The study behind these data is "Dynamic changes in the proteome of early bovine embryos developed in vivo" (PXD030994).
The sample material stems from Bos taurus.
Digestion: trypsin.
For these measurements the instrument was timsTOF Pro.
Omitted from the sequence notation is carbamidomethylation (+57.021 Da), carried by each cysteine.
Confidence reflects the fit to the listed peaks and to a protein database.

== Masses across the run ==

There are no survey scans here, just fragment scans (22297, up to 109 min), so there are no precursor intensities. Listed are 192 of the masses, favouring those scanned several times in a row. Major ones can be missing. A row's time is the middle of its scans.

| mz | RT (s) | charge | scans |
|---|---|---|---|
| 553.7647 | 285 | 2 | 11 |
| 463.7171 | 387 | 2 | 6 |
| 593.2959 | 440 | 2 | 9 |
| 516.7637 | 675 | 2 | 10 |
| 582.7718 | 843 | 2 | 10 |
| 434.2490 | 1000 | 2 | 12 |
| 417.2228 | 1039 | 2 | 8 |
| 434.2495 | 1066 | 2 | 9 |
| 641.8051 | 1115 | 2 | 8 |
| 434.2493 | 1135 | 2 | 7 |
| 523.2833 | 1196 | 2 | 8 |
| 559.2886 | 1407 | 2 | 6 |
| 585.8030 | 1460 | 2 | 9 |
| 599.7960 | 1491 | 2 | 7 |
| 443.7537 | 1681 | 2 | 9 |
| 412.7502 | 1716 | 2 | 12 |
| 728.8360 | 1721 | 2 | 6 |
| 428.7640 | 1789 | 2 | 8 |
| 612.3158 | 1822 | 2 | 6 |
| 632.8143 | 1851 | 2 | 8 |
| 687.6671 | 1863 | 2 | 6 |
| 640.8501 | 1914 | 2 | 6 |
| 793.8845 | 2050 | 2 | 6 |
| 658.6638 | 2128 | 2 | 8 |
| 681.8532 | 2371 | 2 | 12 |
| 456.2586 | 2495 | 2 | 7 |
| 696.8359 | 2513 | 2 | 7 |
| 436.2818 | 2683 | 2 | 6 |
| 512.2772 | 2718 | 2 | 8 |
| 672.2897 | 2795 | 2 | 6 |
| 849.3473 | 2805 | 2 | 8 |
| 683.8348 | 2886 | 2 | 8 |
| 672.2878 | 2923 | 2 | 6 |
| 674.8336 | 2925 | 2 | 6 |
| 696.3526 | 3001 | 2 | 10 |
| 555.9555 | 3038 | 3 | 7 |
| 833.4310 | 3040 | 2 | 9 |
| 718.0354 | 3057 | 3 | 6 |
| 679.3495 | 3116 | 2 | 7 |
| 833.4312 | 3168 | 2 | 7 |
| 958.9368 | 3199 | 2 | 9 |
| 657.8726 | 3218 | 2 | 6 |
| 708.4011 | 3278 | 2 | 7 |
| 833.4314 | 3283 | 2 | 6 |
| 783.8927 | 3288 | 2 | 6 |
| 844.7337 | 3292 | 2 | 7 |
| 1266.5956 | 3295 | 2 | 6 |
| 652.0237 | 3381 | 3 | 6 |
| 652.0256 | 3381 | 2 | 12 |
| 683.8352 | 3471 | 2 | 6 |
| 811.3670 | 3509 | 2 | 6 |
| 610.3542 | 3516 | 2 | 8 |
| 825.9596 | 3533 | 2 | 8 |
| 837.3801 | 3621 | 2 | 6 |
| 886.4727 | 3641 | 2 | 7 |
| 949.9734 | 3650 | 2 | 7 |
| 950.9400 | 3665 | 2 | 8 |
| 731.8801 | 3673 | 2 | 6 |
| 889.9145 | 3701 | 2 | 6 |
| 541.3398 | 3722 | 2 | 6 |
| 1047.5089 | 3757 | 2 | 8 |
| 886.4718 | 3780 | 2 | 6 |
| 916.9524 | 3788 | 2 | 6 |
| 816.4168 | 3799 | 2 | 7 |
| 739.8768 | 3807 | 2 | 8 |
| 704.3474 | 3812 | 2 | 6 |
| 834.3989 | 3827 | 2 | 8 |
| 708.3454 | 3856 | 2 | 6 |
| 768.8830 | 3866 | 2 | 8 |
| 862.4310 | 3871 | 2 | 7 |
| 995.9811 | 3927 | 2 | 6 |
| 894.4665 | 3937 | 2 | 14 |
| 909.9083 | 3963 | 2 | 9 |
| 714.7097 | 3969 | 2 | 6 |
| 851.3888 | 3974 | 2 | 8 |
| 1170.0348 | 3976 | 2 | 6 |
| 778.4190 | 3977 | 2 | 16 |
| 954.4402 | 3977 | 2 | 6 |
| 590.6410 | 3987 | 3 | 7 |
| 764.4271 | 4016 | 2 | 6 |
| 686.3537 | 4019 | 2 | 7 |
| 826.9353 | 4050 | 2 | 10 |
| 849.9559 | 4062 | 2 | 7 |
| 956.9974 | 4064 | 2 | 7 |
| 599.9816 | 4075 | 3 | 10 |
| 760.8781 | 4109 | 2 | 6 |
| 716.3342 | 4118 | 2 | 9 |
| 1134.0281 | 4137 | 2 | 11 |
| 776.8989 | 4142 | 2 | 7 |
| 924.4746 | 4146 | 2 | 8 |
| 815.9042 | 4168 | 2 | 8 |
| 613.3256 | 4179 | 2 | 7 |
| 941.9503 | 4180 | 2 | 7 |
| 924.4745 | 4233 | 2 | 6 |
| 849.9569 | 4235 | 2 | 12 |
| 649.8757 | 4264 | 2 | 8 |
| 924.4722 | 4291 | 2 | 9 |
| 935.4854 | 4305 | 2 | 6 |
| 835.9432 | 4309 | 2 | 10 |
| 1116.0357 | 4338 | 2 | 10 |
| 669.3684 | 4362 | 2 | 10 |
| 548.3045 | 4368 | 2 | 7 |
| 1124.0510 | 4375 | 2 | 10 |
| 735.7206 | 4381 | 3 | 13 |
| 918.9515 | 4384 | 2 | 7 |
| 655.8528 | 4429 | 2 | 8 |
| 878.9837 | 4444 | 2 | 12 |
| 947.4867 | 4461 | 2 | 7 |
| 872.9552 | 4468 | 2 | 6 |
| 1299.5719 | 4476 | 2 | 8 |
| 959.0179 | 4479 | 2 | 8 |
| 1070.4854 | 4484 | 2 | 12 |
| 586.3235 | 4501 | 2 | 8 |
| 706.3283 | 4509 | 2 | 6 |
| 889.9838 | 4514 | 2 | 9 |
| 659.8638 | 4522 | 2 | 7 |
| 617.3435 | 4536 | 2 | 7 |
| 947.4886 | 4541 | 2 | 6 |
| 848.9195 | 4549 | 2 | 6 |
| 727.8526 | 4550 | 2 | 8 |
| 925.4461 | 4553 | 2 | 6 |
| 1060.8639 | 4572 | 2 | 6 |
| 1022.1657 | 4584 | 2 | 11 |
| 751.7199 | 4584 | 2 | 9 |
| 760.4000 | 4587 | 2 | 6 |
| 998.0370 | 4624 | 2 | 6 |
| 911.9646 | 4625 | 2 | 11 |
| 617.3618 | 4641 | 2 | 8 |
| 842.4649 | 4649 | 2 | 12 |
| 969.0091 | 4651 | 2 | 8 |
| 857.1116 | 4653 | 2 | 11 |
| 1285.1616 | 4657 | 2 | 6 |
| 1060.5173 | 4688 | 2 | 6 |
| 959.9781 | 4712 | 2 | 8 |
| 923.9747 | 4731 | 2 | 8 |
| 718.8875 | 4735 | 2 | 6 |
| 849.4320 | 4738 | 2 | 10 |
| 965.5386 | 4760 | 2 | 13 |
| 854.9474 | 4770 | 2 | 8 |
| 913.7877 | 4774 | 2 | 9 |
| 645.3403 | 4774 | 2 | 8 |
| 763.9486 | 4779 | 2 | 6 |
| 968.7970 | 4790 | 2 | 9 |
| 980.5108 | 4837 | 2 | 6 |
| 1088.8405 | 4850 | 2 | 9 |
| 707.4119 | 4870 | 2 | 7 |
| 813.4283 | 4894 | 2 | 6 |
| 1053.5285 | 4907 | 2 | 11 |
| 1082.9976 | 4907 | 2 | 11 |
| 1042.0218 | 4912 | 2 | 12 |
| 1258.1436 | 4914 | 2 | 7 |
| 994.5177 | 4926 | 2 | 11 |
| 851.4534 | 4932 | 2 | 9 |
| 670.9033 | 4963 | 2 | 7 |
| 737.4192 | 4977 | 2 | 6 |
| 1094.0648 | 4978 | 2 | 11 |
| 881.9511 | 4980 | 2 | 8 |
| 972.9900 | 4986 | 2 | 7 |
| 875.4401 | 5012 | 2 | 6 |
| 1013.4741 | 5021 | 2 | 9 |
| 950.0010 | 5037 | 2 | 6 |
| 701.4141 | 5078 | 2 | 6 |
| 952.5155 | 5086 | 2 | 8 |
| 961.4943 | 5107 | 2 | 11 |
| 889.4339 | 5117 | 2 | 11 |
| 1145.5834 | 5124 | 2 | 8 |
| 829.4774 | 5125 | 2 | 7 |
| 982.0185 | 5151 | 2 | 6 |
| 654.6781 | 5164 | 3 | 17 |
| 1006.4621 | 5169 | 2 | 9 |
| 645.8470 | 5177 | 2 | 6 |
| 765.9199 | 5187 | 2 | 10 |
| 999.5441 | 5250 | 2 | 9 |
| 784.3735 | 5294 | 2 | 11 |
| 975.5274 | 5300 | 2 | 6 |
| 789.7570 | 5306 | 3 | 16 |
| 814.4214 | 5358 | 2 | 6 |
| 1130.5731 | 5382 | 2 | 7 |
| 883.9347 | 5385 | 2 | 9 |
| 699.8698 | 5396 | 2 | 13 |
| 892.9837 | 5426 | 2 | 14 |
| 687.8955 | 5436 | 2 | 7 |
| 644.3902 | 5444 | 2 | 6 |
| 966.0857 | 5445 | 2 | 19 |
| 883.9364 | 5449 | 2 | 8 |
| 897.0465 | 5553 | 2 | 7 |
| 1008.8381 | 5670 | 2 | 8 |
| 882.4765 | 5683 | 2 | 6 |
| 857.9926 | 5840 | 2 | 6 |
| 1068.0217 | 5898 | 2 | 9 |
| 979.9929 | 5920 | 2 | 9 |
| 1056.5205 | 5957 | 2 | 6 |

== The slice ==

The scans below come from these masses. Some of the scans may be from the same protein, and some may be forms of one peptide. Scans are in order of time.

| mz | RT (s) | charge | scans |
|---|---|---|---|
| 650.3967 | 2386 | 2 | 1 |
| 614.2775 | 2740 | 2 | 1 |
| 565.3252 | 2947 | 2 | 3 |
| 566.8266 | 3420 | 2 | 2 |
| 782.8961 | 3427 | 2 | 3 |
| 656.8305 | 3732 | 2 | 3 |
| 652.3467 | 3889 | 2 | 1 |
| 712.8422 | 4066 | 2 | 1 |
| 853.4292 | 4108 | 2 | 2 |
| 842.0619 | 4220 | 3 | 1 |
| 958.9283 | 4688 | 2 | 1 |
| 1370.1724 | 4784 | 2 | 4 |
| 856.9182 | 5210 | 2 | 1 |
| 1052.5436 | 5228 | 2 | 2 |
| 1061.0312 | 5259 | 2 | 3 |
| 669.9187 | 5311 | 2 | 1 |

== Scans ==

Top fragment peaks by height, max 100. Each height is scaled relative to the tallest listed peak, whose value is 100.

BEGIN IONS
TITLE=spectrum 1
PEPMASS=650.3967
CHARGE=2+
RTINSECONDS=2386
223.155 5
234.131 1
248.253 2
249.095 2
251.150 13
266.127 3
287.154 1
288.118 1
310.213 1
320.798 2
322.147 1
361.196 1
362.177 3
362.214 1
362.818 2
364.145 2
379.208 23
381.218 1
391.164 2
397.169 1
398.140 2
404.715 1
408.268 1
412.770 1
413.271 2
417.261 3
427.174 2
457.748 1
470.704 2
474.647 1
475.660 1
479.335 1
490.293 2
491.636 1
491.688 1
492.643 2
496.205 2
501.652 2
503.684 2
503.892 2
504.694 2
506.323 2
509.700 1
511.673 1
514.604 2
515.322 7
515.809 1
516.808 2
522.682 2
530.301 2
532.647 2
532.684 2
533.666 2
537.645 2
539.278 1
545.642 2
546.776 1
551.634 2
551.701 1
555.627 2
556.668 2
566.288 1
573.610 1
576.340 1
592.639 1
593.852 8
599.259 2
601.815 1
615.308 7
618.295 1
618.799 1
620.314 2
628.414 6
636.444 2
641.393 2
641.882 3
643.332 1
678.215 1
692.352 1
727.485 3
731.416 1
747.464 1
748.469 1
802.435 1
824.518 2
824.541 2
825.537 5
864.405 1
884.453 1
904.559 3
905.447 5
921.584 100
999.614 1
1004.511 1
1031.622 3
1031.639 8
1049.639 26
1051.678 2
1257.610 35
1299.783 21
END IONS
Assignment: LHQPPVIVLQR
Estimated confidence: very strong, 99%
Other contenders: nothing close
What each peak is:
ion	m/z
y8	921.584
y9	1049.639
b3	379.208
precursor	1299.783
b2	251.150
y10++	593.852
y4	515.322
y5	628.414
a2	223.155
y8-NH3	904.559
precursor-NH3++	641.882
y6	727.485
b3-NH3	362.177
y9-NH3++	516.808
y7	824.541
precursor-H2O++	641.393
int(PVI)	310.213
y7++	412.770
b3-H2O	361.196

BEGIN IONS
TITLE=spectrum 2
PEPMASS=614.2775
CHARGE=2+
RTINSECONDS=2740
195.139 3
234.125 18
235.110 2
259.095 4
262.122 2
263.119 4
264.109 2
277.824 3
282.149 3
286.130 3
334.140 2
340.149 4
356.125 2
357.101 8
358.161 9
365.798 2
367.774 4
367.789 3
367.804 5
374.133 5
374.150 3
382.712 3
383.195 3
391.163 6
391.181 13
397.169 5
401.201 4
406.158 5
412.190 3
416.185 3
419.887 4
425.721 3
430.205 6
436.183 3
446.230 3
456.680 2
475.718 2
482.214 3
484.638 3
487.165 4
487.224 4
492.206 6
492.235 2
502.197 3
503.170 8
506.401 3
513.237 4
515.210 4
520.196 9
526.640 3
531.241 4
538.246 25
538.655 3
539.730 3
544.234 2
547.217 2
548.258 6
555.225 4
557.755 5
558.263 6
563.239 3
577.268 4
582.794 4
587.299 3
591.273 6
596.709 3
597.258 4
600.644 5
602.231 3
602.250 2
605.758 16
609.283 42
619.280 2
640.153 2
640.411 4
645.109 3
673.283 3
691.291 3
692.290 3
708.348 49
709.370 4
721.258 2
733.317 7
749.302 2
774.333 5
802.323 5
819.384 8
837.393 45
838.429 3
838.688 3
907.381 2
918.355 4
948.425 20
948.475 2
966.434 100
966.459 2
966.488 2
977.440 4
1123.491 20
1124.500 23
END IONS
Assignment: NFEEVAFDEK
Estimated confidence: very strong, 99%
Other contenders: nothing close
What each peak is:
ion	m/z
y8	966.434
y6	708.348
b7	837.393
y5	609.283
y4	538.246
y8-H2O	948.425
a2	234.125
precursor-NH3++	605.758
y3	391.181
int(EEV)	358.161
b4	520.196
y7-H2O	819.384
b4-NH3	503.170
b3	391.163
y5-H2O	591.273
y9-H2O++	548.258
a4	492.206
int(FEE)	406.158
b3-NH3	374.133
int(EEV-H2O)	340.149
b4-H2O	502.197
y3-NH3	374.150
b6-NH3	673.283
b2	262.122
int(AFD)	334.140
b5-NH3	602.250
b5	619.280

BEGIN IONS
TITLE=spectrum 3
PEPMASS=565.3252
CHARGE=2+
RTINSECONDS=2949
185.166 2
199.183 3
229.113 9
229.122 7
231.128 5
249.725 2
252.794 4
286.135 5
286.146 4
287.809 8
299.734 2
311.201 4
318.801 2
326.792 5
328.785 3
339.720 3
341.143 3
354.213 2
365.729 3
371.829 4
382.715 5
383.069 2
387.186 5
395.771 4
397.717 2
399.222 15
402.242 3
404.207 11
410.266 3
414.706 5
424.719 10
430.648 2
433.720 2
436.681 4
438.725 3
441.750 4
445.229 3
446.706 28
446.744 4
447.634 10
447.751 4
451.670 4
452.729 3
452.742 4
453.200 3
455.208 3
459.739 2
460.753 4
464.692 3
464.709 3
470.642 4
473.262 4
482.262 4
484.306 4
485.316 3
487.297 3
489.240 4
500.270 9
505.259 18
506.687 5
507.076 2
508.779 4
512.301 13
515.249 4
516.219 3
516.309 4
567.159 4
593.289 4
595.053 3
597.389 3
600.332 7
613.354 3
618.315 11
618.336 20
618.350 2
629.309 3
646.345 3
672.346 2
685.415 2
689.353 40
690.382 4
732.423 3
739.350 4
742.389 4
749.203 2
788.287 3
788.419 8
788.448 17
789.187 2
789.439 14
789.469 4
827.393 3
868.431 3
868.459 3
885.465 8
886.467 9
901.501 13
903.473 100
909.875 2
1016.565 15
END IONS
Assignment: LIDGILTEQK
Estimated confidence: very strong, 99%
Other contenders: nothing close
What each peak is:
ion	m/z
y8	903.473
y4	505.259
y7	788.448
b4	399.222
y9	1016.565
b5	512.301
y3	404.207
y8-NH3	886.467
y9-NH3++	500.270
y8-H2O	885.465
y5-H2O	600.332
y3-NH3	387.186
y9++	508.779
a2	199.183
y5	618.350

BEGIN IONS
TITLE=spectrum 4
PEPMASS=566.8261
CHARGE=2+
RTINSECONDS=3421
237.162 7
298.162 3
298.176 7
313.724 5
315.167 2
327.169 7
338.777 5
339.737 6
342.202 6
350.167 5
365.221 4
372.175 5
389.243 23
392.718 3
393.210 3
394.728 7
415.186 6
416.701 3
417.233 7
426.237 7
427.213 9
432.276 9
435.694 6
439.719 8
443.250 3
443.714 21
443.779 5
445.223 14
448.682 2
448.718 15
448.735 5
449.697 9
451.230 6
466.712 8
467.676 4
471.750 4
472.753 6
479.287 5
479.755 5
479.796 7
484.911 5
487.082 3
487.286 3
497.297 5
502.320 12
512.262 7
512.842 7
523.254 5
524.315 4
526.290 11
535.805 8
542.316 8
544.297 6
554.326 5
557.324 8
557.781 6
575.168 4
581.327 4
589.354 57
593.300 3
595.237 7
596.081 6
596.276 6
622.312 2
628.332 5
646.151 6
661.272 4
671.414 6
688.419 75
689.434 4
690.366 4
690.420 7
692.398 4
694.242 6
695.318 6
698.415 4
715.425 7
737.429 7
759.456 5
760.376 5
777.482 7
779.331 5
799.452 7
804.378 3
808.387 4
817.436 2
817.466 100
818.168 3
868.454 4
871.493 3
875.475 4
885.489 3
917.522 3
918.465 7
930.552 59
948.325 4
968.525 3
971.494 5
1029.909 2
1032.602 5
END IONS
Assignment: TTLEVSLLEK
Estimated confidence: very strong, 99%
Other contenders: nothing close
What each peak is:
ion	m/z
y7	817.466
y6	688.419
y8	930.552
y5	589.354
y3	389.243
b4	445.223
y4	502.320
b5-H2O	526.290
b4-H2O	427.213
y7-H2O	799.452
a4	417.233
b3-H2O	298.176
int(LEV)	342.202
b5	544.297
b9-H2O	968.525
int(TLEV)	443.250

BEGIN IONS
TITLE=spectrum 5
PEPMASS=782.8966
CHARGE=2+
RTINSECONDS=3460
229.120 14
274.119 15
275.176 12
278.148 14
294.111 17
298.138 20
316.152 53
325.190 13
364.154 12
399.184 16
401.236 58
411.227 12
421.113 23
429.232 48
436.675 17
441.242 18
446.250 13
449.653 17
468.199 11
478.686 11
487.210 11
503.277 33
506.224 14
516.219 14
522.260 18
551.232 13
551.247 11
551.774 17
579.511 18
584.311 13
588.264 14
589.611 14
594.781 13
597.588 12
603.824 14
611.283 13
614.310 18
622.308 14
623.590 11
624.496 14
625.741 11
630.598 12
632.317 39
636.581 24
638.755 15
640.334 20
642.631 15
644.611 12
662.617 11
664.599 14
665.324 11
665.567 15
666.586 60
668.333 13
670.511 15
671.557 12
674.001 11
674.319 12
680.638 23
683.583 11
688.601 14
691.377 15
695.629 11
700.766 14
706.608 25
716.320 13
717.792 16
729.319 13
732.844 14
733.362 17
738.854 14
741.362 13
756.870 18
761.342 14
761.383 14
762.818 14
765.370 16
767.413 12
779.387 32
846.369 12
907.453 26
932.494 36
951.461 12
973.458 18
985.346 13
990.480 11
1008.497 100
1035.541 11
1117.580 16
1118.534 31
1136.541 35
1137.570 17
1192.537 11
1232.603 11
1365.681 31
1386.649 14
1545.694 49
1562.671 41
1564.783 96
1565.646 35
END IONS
Assignment: VTDLQTQFEDLQK
Estimated confidence: very strong, 99%
Other contenders: nothing close
What each peak is:
ion	m/z
y8	1008.497
precursor	1564.783
a4	401.236
b3	316.152
b4	429.232
y5	632.317
y9	1136.541
y4	503.277
y6	779.387
y9-H2O	1118.534
y7	907.453
b3-H2O	298.138
b6-H2O	640.334
y5-H2O	614.310
y12++	733.362
int(TQFE)	506.224
y6-H2O	761.383
y2	275.176
y11-NH3++	674.319
b4-H2O	411.227
y8-H2O	990.480
y10-NH3	1232.603

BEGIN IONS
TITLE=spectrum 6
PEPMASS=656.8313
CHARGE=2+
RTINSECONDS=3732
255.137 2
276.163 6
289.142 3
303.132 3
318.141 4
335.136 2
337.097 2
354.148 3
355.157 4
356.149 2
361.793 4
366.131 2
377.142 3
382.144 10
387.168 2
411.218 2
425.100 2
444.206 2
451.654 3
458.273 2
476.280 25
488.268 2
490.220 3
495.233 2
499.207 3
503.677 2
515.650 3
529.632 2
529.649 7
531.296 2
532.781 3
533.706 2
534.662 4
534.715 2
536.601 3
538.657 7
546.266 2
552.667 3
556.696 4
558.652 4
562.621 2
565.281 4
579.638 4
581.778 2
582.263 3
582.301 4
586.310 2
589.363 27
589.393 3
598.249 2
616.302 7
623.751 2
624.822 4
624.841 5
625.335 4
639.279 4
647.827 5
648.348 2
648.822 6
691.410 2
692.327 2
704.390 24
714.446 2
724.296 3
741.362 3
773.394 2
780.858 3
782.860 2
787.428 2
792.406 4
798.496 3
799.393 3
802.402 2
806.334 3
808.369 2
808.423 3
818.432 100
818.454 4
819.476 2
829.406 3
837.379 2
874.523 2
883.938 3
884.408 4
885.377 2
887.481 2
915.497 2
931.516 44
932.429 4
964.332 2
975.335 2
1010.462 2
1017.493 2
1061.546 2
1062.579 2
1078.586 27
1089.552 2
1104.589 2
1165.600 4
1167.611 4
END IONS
Assignment: M(ox)SFLNDLTVTR
Estimated confidence: very strong, 99%
Other contenders: nothing close
What each peak is:
ion	m/z
y7	818.432
y8	931.516
y5	589.363
y9	1078.586
y4	476.280
y6	704.390
b3	382.144
y2	276.163
precursor-H2O++	647.827
y10	1165.600
b3-CH4SO	318.141
b6	724.296
a3	354.148
y9-NH3	1061.546
int(NDLT)	444.206
b7	837.379
y4-H2O	458.273
b4	495.233

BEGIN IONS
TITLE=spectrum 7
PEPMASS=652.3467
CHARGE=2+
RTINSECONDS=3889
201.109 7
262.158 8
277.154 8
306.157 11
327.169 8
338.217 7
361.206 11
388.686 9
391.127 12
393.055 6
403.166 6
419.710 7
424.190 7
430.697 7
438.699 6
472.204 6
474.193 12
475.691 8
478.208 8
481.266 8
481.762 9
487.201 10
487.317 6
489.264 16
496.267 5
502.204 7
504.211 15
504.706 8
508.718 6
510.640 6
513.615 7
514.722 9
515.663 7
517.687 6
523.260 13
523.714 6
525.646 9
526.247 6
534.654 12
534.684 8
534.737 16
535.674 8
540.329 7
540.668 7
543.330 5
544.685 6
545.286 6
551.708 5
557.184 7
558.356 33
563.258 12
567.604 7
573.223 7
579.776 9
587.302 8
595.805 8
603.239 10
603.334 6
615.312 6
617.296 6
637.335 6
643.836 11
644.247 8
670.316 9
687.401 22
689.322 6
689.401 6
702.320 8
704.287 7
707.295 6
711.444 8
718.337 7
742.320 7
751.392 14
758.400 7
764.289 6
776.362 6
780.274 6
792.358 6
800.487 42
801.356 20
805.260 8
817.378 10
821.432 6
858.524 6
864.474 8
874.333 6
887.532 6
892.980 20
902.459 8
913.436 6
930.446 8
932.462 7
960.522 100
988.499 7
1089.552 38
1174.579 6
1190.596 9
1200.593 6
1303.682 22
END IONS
Assignment: LTECLEAILNK
Estimated confidence: very strong, 99%
Other contenders: nothing close
What each peak is:
ion	m/z
y8	960.522
y7	800.487
y9	1089.552
y5	558.356
precursor	1303.682
y6	687.401
b4	504.211
int(TEC)	391.127
precursor-NH3++	643.836
b7	817.378
y10	1190.596
b8	930.446
y10-NH3++	587.302
y10++	595.805
a8	902.459
y4	487.317
int(ECL)	403.166
b5	617.296
y9++	545.286

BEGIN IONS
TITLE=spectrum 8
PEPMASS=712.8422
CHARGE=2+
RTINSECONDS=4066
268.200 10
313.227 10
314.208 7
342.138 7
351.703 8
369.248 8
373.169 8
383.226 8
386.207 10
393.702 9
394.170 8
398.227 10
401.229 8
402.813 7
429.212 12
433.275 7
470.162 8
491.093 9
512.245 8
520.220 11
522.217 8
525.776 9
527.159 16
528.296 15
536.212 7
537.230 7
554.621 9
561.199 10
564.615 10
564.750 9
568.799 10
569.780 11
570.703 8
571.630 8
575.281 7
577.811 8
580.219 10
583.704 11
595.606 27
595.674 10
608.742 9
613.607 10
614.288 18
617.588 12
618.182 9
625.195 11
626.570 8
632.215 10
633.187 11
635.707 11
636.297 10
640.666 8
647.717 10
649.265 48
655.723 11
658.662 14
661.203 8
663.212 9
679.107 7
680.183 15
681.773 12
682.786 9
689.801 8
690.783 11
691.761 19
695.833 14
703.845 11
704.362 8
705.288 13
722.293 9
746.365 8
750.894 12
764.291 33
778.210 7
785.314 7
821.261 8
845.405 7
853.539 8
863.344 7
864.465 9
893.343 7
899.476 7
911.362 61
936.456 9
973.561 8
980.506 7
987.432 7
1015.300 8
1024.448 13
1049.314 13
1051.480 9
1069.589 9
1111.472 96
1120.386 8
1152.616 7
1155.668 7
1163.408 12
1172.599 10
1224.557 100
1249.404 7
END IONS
Assignment: TVLSLFDEEEDK
Estimated confidence: very strong, 99%
Other contenders: nothing close
What each peak is:
ion	m/z
y10	1224.557
y9	1111.472
y7	911.362
y5	649.265
y6	764.291
y8	1024.448
y4	520.220
precursor-H2O++	703.845
y3-H2O	373.169
b4-H2O	383.226
y7-H2O	893.343
b3	314.208

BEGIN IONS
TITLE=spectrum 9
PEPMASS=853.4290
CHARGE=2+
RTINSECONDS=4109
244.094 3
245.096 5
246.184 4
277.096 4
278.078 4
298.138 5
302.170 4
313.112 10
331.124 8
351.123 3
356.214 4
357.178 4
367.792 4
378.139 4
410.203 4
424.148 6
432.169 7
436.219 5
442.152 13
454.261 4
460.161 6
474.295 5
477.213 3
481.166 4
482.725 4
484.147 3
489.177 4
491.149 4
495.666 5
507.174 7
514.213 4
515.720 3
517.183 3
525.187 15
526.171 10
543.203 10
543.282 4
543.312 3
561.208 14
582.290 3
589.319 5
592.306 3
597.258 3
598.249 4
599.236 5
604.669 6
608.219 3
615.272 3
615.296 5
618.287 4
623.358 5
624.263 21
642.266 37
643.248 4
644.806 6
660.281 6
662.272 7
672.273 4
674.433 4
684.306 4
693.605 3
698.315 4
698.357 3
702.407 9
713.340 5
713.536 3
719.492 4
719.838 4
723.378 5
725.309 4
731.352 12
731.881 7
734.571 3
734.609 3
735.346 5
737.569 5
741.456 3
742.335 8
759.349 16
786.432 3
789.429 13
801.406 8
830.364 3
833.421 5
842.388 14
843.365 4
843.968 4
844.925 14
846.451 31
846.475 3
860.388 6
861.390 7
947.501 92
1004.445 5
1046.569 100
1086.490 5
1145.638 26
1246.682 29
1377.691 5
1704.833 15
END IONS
Assignment: ENSETVVTGSLDDLVK
Estimated confidence: very strong, 99%
Other contenders: nothing close
What each peak is:
ion	m/z
y10	1046.569
y9	947.501
b6-H2O	642.266
y8	846.451
y12	1246.682
y11	1145.638
b7	759.349
precursor-NH3++	844.925
b8-H2O	842.388
b5	561.208
b4-H2O	442.152
y7	789.429
a7	731.352
b3-H2O	313.112
b5-H2O	543.203
y6	702.407
b7-NH3	742.335
b3	331.124
a4	432.169
y14++	731.881
b8	860.388
b4	460.161
b6	660.281
y14-NH3++	723.378
b10	1004.445
y4	474.295
y5	589.319
y2	246.184
b8-NH3	843.365
b6-NH3	643.248
b2	244.094

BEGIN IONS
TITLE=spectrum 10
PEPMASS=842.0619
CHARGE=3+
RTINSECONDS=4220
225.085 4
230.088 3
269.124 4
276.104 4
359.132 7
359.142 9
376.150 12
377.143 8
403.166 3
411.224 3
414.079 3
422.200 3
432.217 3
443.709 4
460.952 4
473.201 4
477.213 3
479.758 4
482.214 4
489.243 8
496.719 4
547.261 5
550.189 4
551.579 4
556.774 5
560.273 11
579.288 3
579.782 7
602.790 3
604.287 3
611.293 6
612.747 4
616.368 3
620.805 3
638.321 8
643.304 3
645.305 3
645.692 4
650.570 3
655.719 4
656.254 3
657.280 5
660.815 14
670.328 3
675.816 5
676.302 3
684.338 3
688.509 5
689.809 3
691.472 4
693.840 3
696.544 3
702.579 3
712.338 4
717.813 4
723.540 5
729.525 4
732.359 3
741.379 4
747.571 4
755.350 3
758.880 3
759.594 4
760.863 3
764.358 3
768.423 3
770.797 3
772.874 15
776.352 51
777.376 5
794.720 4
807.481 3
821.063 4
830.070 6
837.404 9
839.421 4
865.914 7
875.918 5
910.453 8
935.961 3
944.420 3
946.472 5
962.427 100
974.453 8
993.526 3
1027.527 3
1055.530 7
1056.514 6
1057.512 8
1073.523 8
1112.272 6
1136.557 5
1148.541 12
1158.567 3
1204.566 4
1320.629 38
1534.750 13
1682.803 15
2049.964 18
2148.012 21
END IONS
Assignment: EVM(ox)VDDRLVTM(ox)QIWDTAGQER
Estimated confidence: very strong, 99%
Other contenders: nothing close
What each peak is:
ion	m/z
y8	962.427
y7	776.352
y17	2049.964
b13-H2O++	772.874
y19++	1148.541
b3	376.150
y5	560.273
y9-H2O	1057.512
y4	489.243
b8	974.453
b9	1073.523
y15++	910.453
b14-H2O++	865.914
b9-H2O	1055.530
b9-NH3	1056.514
y11++	675.816
y8-NH3++	473.201
y12-NH3++	717.813
y6-H2O	643.304
b10-NH3++	579.288
b4-CH4SO	411.224
y3	432.217
y8-H2O	944.420

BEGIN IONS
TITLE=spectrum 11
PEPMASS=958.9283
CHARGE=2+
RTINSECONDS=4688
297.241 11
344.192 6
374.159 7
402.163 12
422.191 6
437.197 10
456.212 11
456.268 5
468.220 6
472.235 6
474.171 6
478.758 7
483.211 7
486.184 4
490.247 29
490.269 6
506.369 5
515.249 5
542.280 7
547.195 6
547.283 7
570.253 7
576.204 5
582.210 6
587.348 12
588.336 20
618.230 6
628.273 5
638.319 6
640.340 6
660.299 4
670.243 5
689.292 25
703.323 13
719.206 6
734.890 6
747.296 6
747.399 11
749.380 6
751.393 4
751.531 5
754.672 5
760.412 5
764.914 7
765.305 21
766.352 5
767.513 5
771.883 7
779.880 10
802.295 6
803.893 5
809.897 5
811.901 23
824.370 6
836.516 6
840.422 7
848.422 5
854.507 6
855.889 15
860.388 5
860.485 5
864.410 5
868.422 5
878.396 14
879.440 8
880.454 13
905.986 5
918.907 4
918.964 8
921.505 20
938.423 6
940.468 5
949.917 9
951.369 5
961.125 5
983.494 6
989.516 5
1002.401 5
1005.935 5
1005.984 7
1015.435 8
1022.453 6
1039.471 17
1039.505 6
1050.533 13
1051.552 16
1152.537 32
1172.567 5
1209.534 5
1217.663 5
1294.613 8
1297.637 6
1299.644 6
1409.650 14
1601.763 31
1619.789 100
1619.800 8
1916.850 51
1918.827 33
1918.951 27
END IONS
Assignment: SGQESEFLCLEFDEVK
Estimated confidence: strong, 90%
Other contenders: nothing close
What each peak is:
ion	m/z
precursor	1916.850
y9	1152.537
y4	490.247
b7	765.305
y8	1039.471
b8	878.396
b4	402.163
precursor-H2O++	949.917
y7	879.440
y8-NH3	1022.453
y4-H2O	472.235
b6	618.230
b7-H2O	747.296
y10	1299.644
y6	766.352
b8-H2O	860.388

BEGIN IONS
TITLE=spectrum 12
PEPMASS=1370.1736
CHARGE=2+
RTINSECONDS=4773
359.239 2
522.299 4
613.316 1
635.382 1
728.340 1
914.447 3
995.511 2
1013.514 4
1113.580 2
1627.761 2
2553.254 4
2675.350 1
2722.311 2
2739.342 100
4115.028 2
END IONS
Assignment: VSPETVDSVVVGNVM(ox)QSSSDAIYLAR
Estimated confidence: strong, 90%
Other contenders: nothing close
What each peak is:
ion	m/z
precursor	2739.342
y4	522.299
b10	1013.514
y24	2553.254
b9	914.447
y3	359.239
y9	995.511
y15	1627.761
b7	728.340
b6	613.316
y5	635.382

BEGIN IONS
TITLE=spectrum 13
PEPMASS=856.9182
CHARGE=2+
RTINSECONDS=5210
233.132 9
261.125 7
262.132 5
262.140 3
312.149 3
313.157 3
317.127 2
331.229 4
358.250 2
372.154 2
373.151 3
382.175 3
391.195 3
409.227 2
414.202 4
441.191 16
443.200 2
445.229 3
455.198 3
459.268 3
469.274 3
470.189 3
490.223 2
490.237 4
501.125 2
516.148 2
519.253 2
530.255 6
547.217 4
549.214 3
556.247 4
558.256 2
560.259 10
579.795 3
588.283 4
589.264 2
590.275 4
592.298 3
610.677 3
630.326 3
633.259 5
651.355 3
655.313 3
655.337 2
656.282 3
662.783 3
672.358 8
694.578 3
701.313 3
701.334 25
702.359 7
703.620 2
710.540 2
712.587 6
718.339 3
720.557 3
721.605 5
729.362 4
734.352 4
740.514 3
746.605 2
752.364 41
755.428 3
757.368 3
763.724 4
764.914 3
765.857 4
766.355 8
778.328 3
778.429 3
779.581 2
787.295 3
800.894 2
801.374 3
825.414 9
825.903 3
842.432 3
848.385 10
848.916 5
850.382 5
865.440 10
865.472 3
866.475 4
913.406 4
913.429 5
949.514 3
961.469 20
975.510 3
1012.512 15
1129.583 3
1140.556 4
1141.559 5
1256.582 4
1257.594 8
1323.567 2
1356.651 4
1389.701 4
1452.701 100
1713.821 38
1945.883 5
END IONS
Assignment: M(ox)LPVDEFLPVM(ox)FDK
Estimated confidence: very strong, 99%
Other contenders: nothing close
What each peak is:
ion	m/z
y12	1452.701
y6	752.364
b8	961.469
y8	1012.512
b7	848.385
y7	865.440
a2	233.132
b2	261.125
y9	1141.559
y10	1256.582
y6-H2O	734.352
y4	556.247
y12-NH3++	718.339
y5	655.313
y3-H2O	391.195
y2	262.140
b6	701.313

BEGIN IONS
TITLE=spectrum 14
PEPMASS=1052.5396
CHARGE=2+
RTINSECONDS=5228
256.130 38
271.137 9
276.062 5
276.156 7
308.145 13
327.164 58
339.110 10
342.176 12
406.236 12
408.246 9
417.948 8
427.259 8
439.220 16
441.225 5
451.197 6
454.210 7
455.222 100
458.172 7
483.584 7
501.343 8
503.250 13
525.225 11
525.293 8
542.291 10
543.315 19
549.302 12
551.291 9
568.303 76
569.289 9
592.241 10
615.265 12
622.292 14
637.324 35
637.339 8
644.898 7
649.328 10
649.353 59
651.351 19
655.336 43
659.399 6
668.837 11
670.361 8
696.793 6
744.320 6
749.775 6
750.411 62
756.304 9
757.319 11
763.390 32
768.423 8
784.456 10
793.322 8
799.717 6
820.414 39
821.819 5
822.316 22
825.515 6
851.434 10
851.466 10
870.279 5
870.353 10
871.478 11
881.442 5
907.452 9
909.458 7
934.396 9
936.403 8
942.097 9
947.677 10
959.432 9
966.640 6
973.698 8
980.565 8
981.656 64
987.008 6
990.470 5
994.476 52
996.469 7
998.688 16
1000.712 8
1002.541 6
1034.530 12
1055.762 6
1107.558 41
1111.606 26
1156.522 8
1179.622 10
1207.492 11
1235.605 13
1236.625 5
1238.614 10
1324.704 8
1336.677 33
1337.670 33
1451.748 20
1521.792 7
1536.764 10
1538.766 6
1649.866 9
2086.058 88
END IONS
Assignment: (ac)-AAAAQLSLTQLSSGNPLYEK
Estimated confidence: very strong, 99%
Other contenders: nothing close
What each peak is:
ion	m/z
b5	455.222
b6	568.303
b8-H2O	750.411
y5	649.353
b4	327.164
y9	994.476
b7	655.336
y10	1107.558
y7	820.414
b3	256.130
b7-H2O	637.324
y12 iso1	1337.670
y12	1336.677
y6	763.390
y3	439.220
y11	1235.605
int(PLYE)	503.250
int(AAAQ)	342.176
y12++	668.837
y14	1536.764
b9-H2O	851.466
b12-H2O	1179.622
y8	907.452
int(AAQ)	271.137
b6-NH3	551.291
y15	1649.866
b8	768.423
y2	276.156
y19-H2O++	987.008

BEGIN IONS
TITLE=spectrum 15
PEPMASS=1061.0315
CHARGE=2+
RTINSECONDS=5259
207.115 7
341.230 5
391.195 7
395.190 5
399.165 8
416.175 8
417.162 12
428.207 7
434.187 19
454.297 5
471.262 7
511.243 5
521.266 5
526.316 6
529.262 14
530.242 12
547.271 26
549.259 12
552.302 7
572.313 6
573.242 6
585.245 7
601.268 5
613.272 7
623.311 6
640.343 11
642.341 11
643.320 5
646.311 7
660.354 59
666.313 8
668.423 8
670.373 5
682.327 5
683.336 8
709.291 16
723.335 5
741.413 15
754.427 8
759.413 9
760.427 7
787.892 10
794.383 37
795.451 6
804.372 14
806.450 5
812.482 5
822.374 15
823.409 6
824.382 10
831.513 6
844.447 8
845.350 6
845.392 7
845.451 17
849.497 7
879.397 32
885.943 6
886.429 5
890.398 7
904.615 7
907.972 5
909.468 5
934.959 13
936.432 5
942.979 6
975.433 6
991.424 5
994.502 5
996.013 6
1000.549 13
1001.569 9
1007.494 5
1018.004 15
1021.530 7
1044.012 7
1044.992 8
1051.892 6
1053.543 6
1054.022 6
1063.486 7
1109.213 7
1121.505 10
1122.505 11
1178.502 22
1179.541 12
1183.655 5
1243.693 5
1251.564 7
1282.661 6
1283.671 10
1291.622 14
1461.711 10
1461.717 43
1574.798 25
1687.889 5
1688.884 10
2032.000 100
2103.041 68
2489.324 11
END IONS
Assignment: YAVGSACIGGGQGIAVIIENTA
Estimated confidence: very strong, 99%
Other contenders: nothing close
What each peak is:
ion	m/z
b21	2032.000
y6	660.354
b16	1461.717
a8	794.383
b9	879.397
y5	547.271
b17	1574.798
y4	434.187
b7	709.291
b8	822.374
y7-H2O	741.413
y5-H2O	529.262
b8-H2O	804.372
b14	1291.622
y10	1000.549
y4-NH3	417.162
b6	549.259
y5-NH3	530.242
b12 iso1	1122.505
y6-H2O	642.341
b12	1121.505
b18 iso1	1688.884
y7	759.413
y4-H2O	416.175
a2	207.115
b4	391.195
y14-NH3	1282.661
b11-H2O	975.433
b10	936.432
y6-NH3	643.320
b18	1687.889
a6	521.266

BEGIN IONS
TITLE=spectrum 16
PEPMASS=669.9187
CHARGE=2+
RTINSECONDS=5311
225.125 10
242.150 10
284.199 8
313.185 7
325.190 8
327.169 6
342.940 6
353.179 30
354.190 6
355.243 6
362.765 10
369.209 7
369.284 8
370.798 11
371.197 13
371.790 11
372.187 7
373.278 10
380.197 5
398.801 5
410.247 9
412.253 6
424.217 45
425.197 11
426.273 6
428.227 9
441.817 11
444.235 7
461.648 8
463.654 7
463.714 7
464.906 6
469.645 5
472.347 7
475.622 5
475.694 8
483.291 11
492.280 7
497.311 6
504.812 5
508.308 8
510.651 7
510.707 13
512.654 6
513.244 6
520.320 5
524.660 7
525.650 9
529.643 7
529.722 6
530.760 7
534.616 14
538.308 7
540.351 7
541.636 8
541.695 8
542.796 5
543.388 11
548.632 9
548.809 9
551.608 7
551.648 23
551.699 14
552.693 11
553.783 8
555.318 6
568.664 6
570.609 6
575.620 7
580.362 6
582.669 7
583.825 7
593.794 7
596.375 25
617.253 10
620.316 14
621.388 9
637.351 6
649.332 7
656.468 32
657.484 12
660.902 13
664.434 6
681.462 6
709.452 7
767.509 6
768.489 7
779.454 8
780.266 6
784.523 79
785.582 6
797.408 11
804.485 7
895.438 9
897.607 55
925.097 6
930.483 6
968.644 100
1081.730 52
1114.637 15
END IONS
Assignment: EQLALQLAVLLK
Estimated confidence: very strong, 99%
Other contenders: nothing close
What each peak is:
ion	m/z
y9	968.644
y7	784.523
y8	897.607
y10	1081.730
b4-H2O	424.217
y6	656.468
b3-H2O	353.179
b3	371.197
b4-NH3	425.197
y5	543.388
y3	373.278
int(QLA)	313.185
y4	472.347
b5	555.318
y7-NH3	767.509
int(QLAL)	426.273
int(QLAV)	412.253

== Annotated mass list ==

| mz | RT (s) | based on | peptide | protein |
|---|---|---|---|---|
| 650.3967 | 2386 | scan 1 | LHQPPVIVLQR | HTRA1 |
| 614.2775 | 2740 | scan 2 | NFEEVAFDEK | P4HB |
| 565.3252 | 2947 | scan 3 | LIDGILTEQK | HSD17B11 |
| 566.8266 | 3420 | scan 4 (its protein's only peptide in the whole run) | TTLEVSLLEK | PSMG1 (rests on one peptide) |
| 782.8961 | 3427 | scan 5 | VTDLQTQFEDLQK | GOLGA4 |
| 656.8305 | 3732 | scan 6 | M(ox)SFLNDLTVTR | APMAP |
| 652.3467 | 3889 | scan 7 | LTECLEAILNK | AP2A2 |
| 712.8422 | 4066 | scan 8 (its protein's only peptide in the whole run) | TVLSLFDEEEDK | WASHC2A (rests on one peptide) |
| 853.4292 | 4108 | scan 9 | ENSETVVTGSLDDLVK | SKIC8 |
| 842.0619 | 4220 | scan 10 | EVM(ox)VDDRLVTM(ox)QIWDTAGQER | RAB7A |
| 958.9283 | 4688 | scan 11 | SGQESEFLCLEFDEVK | COMMD1 |
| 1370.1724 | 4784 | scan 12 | VSPETVDSVVVGNVM(ox)QSSSDAIYLAR | ACAA2 |
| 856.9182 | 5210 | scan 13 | M(ox)LPVDEFLPVM(ox)FDK | COLGALT1 |
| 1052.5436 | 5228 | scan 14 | (ac)-AAAAQLSLTQLSSGNPLYEK | EPS15 |
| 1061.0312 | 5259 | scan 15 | YAVGSACIGGGQGIAVIIENTA | ACAA2 |
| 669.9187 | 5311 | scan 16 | EQLALQLAVLLK | OPTN |

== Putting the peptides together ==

- Scans 12 and 15: 2 peptides of 3-ketoacyl-CoA thiolase, mitochondrial (ACAA2, Q3T0R7). These scans cover residues 46-71 and 376-397 of its 397 residues.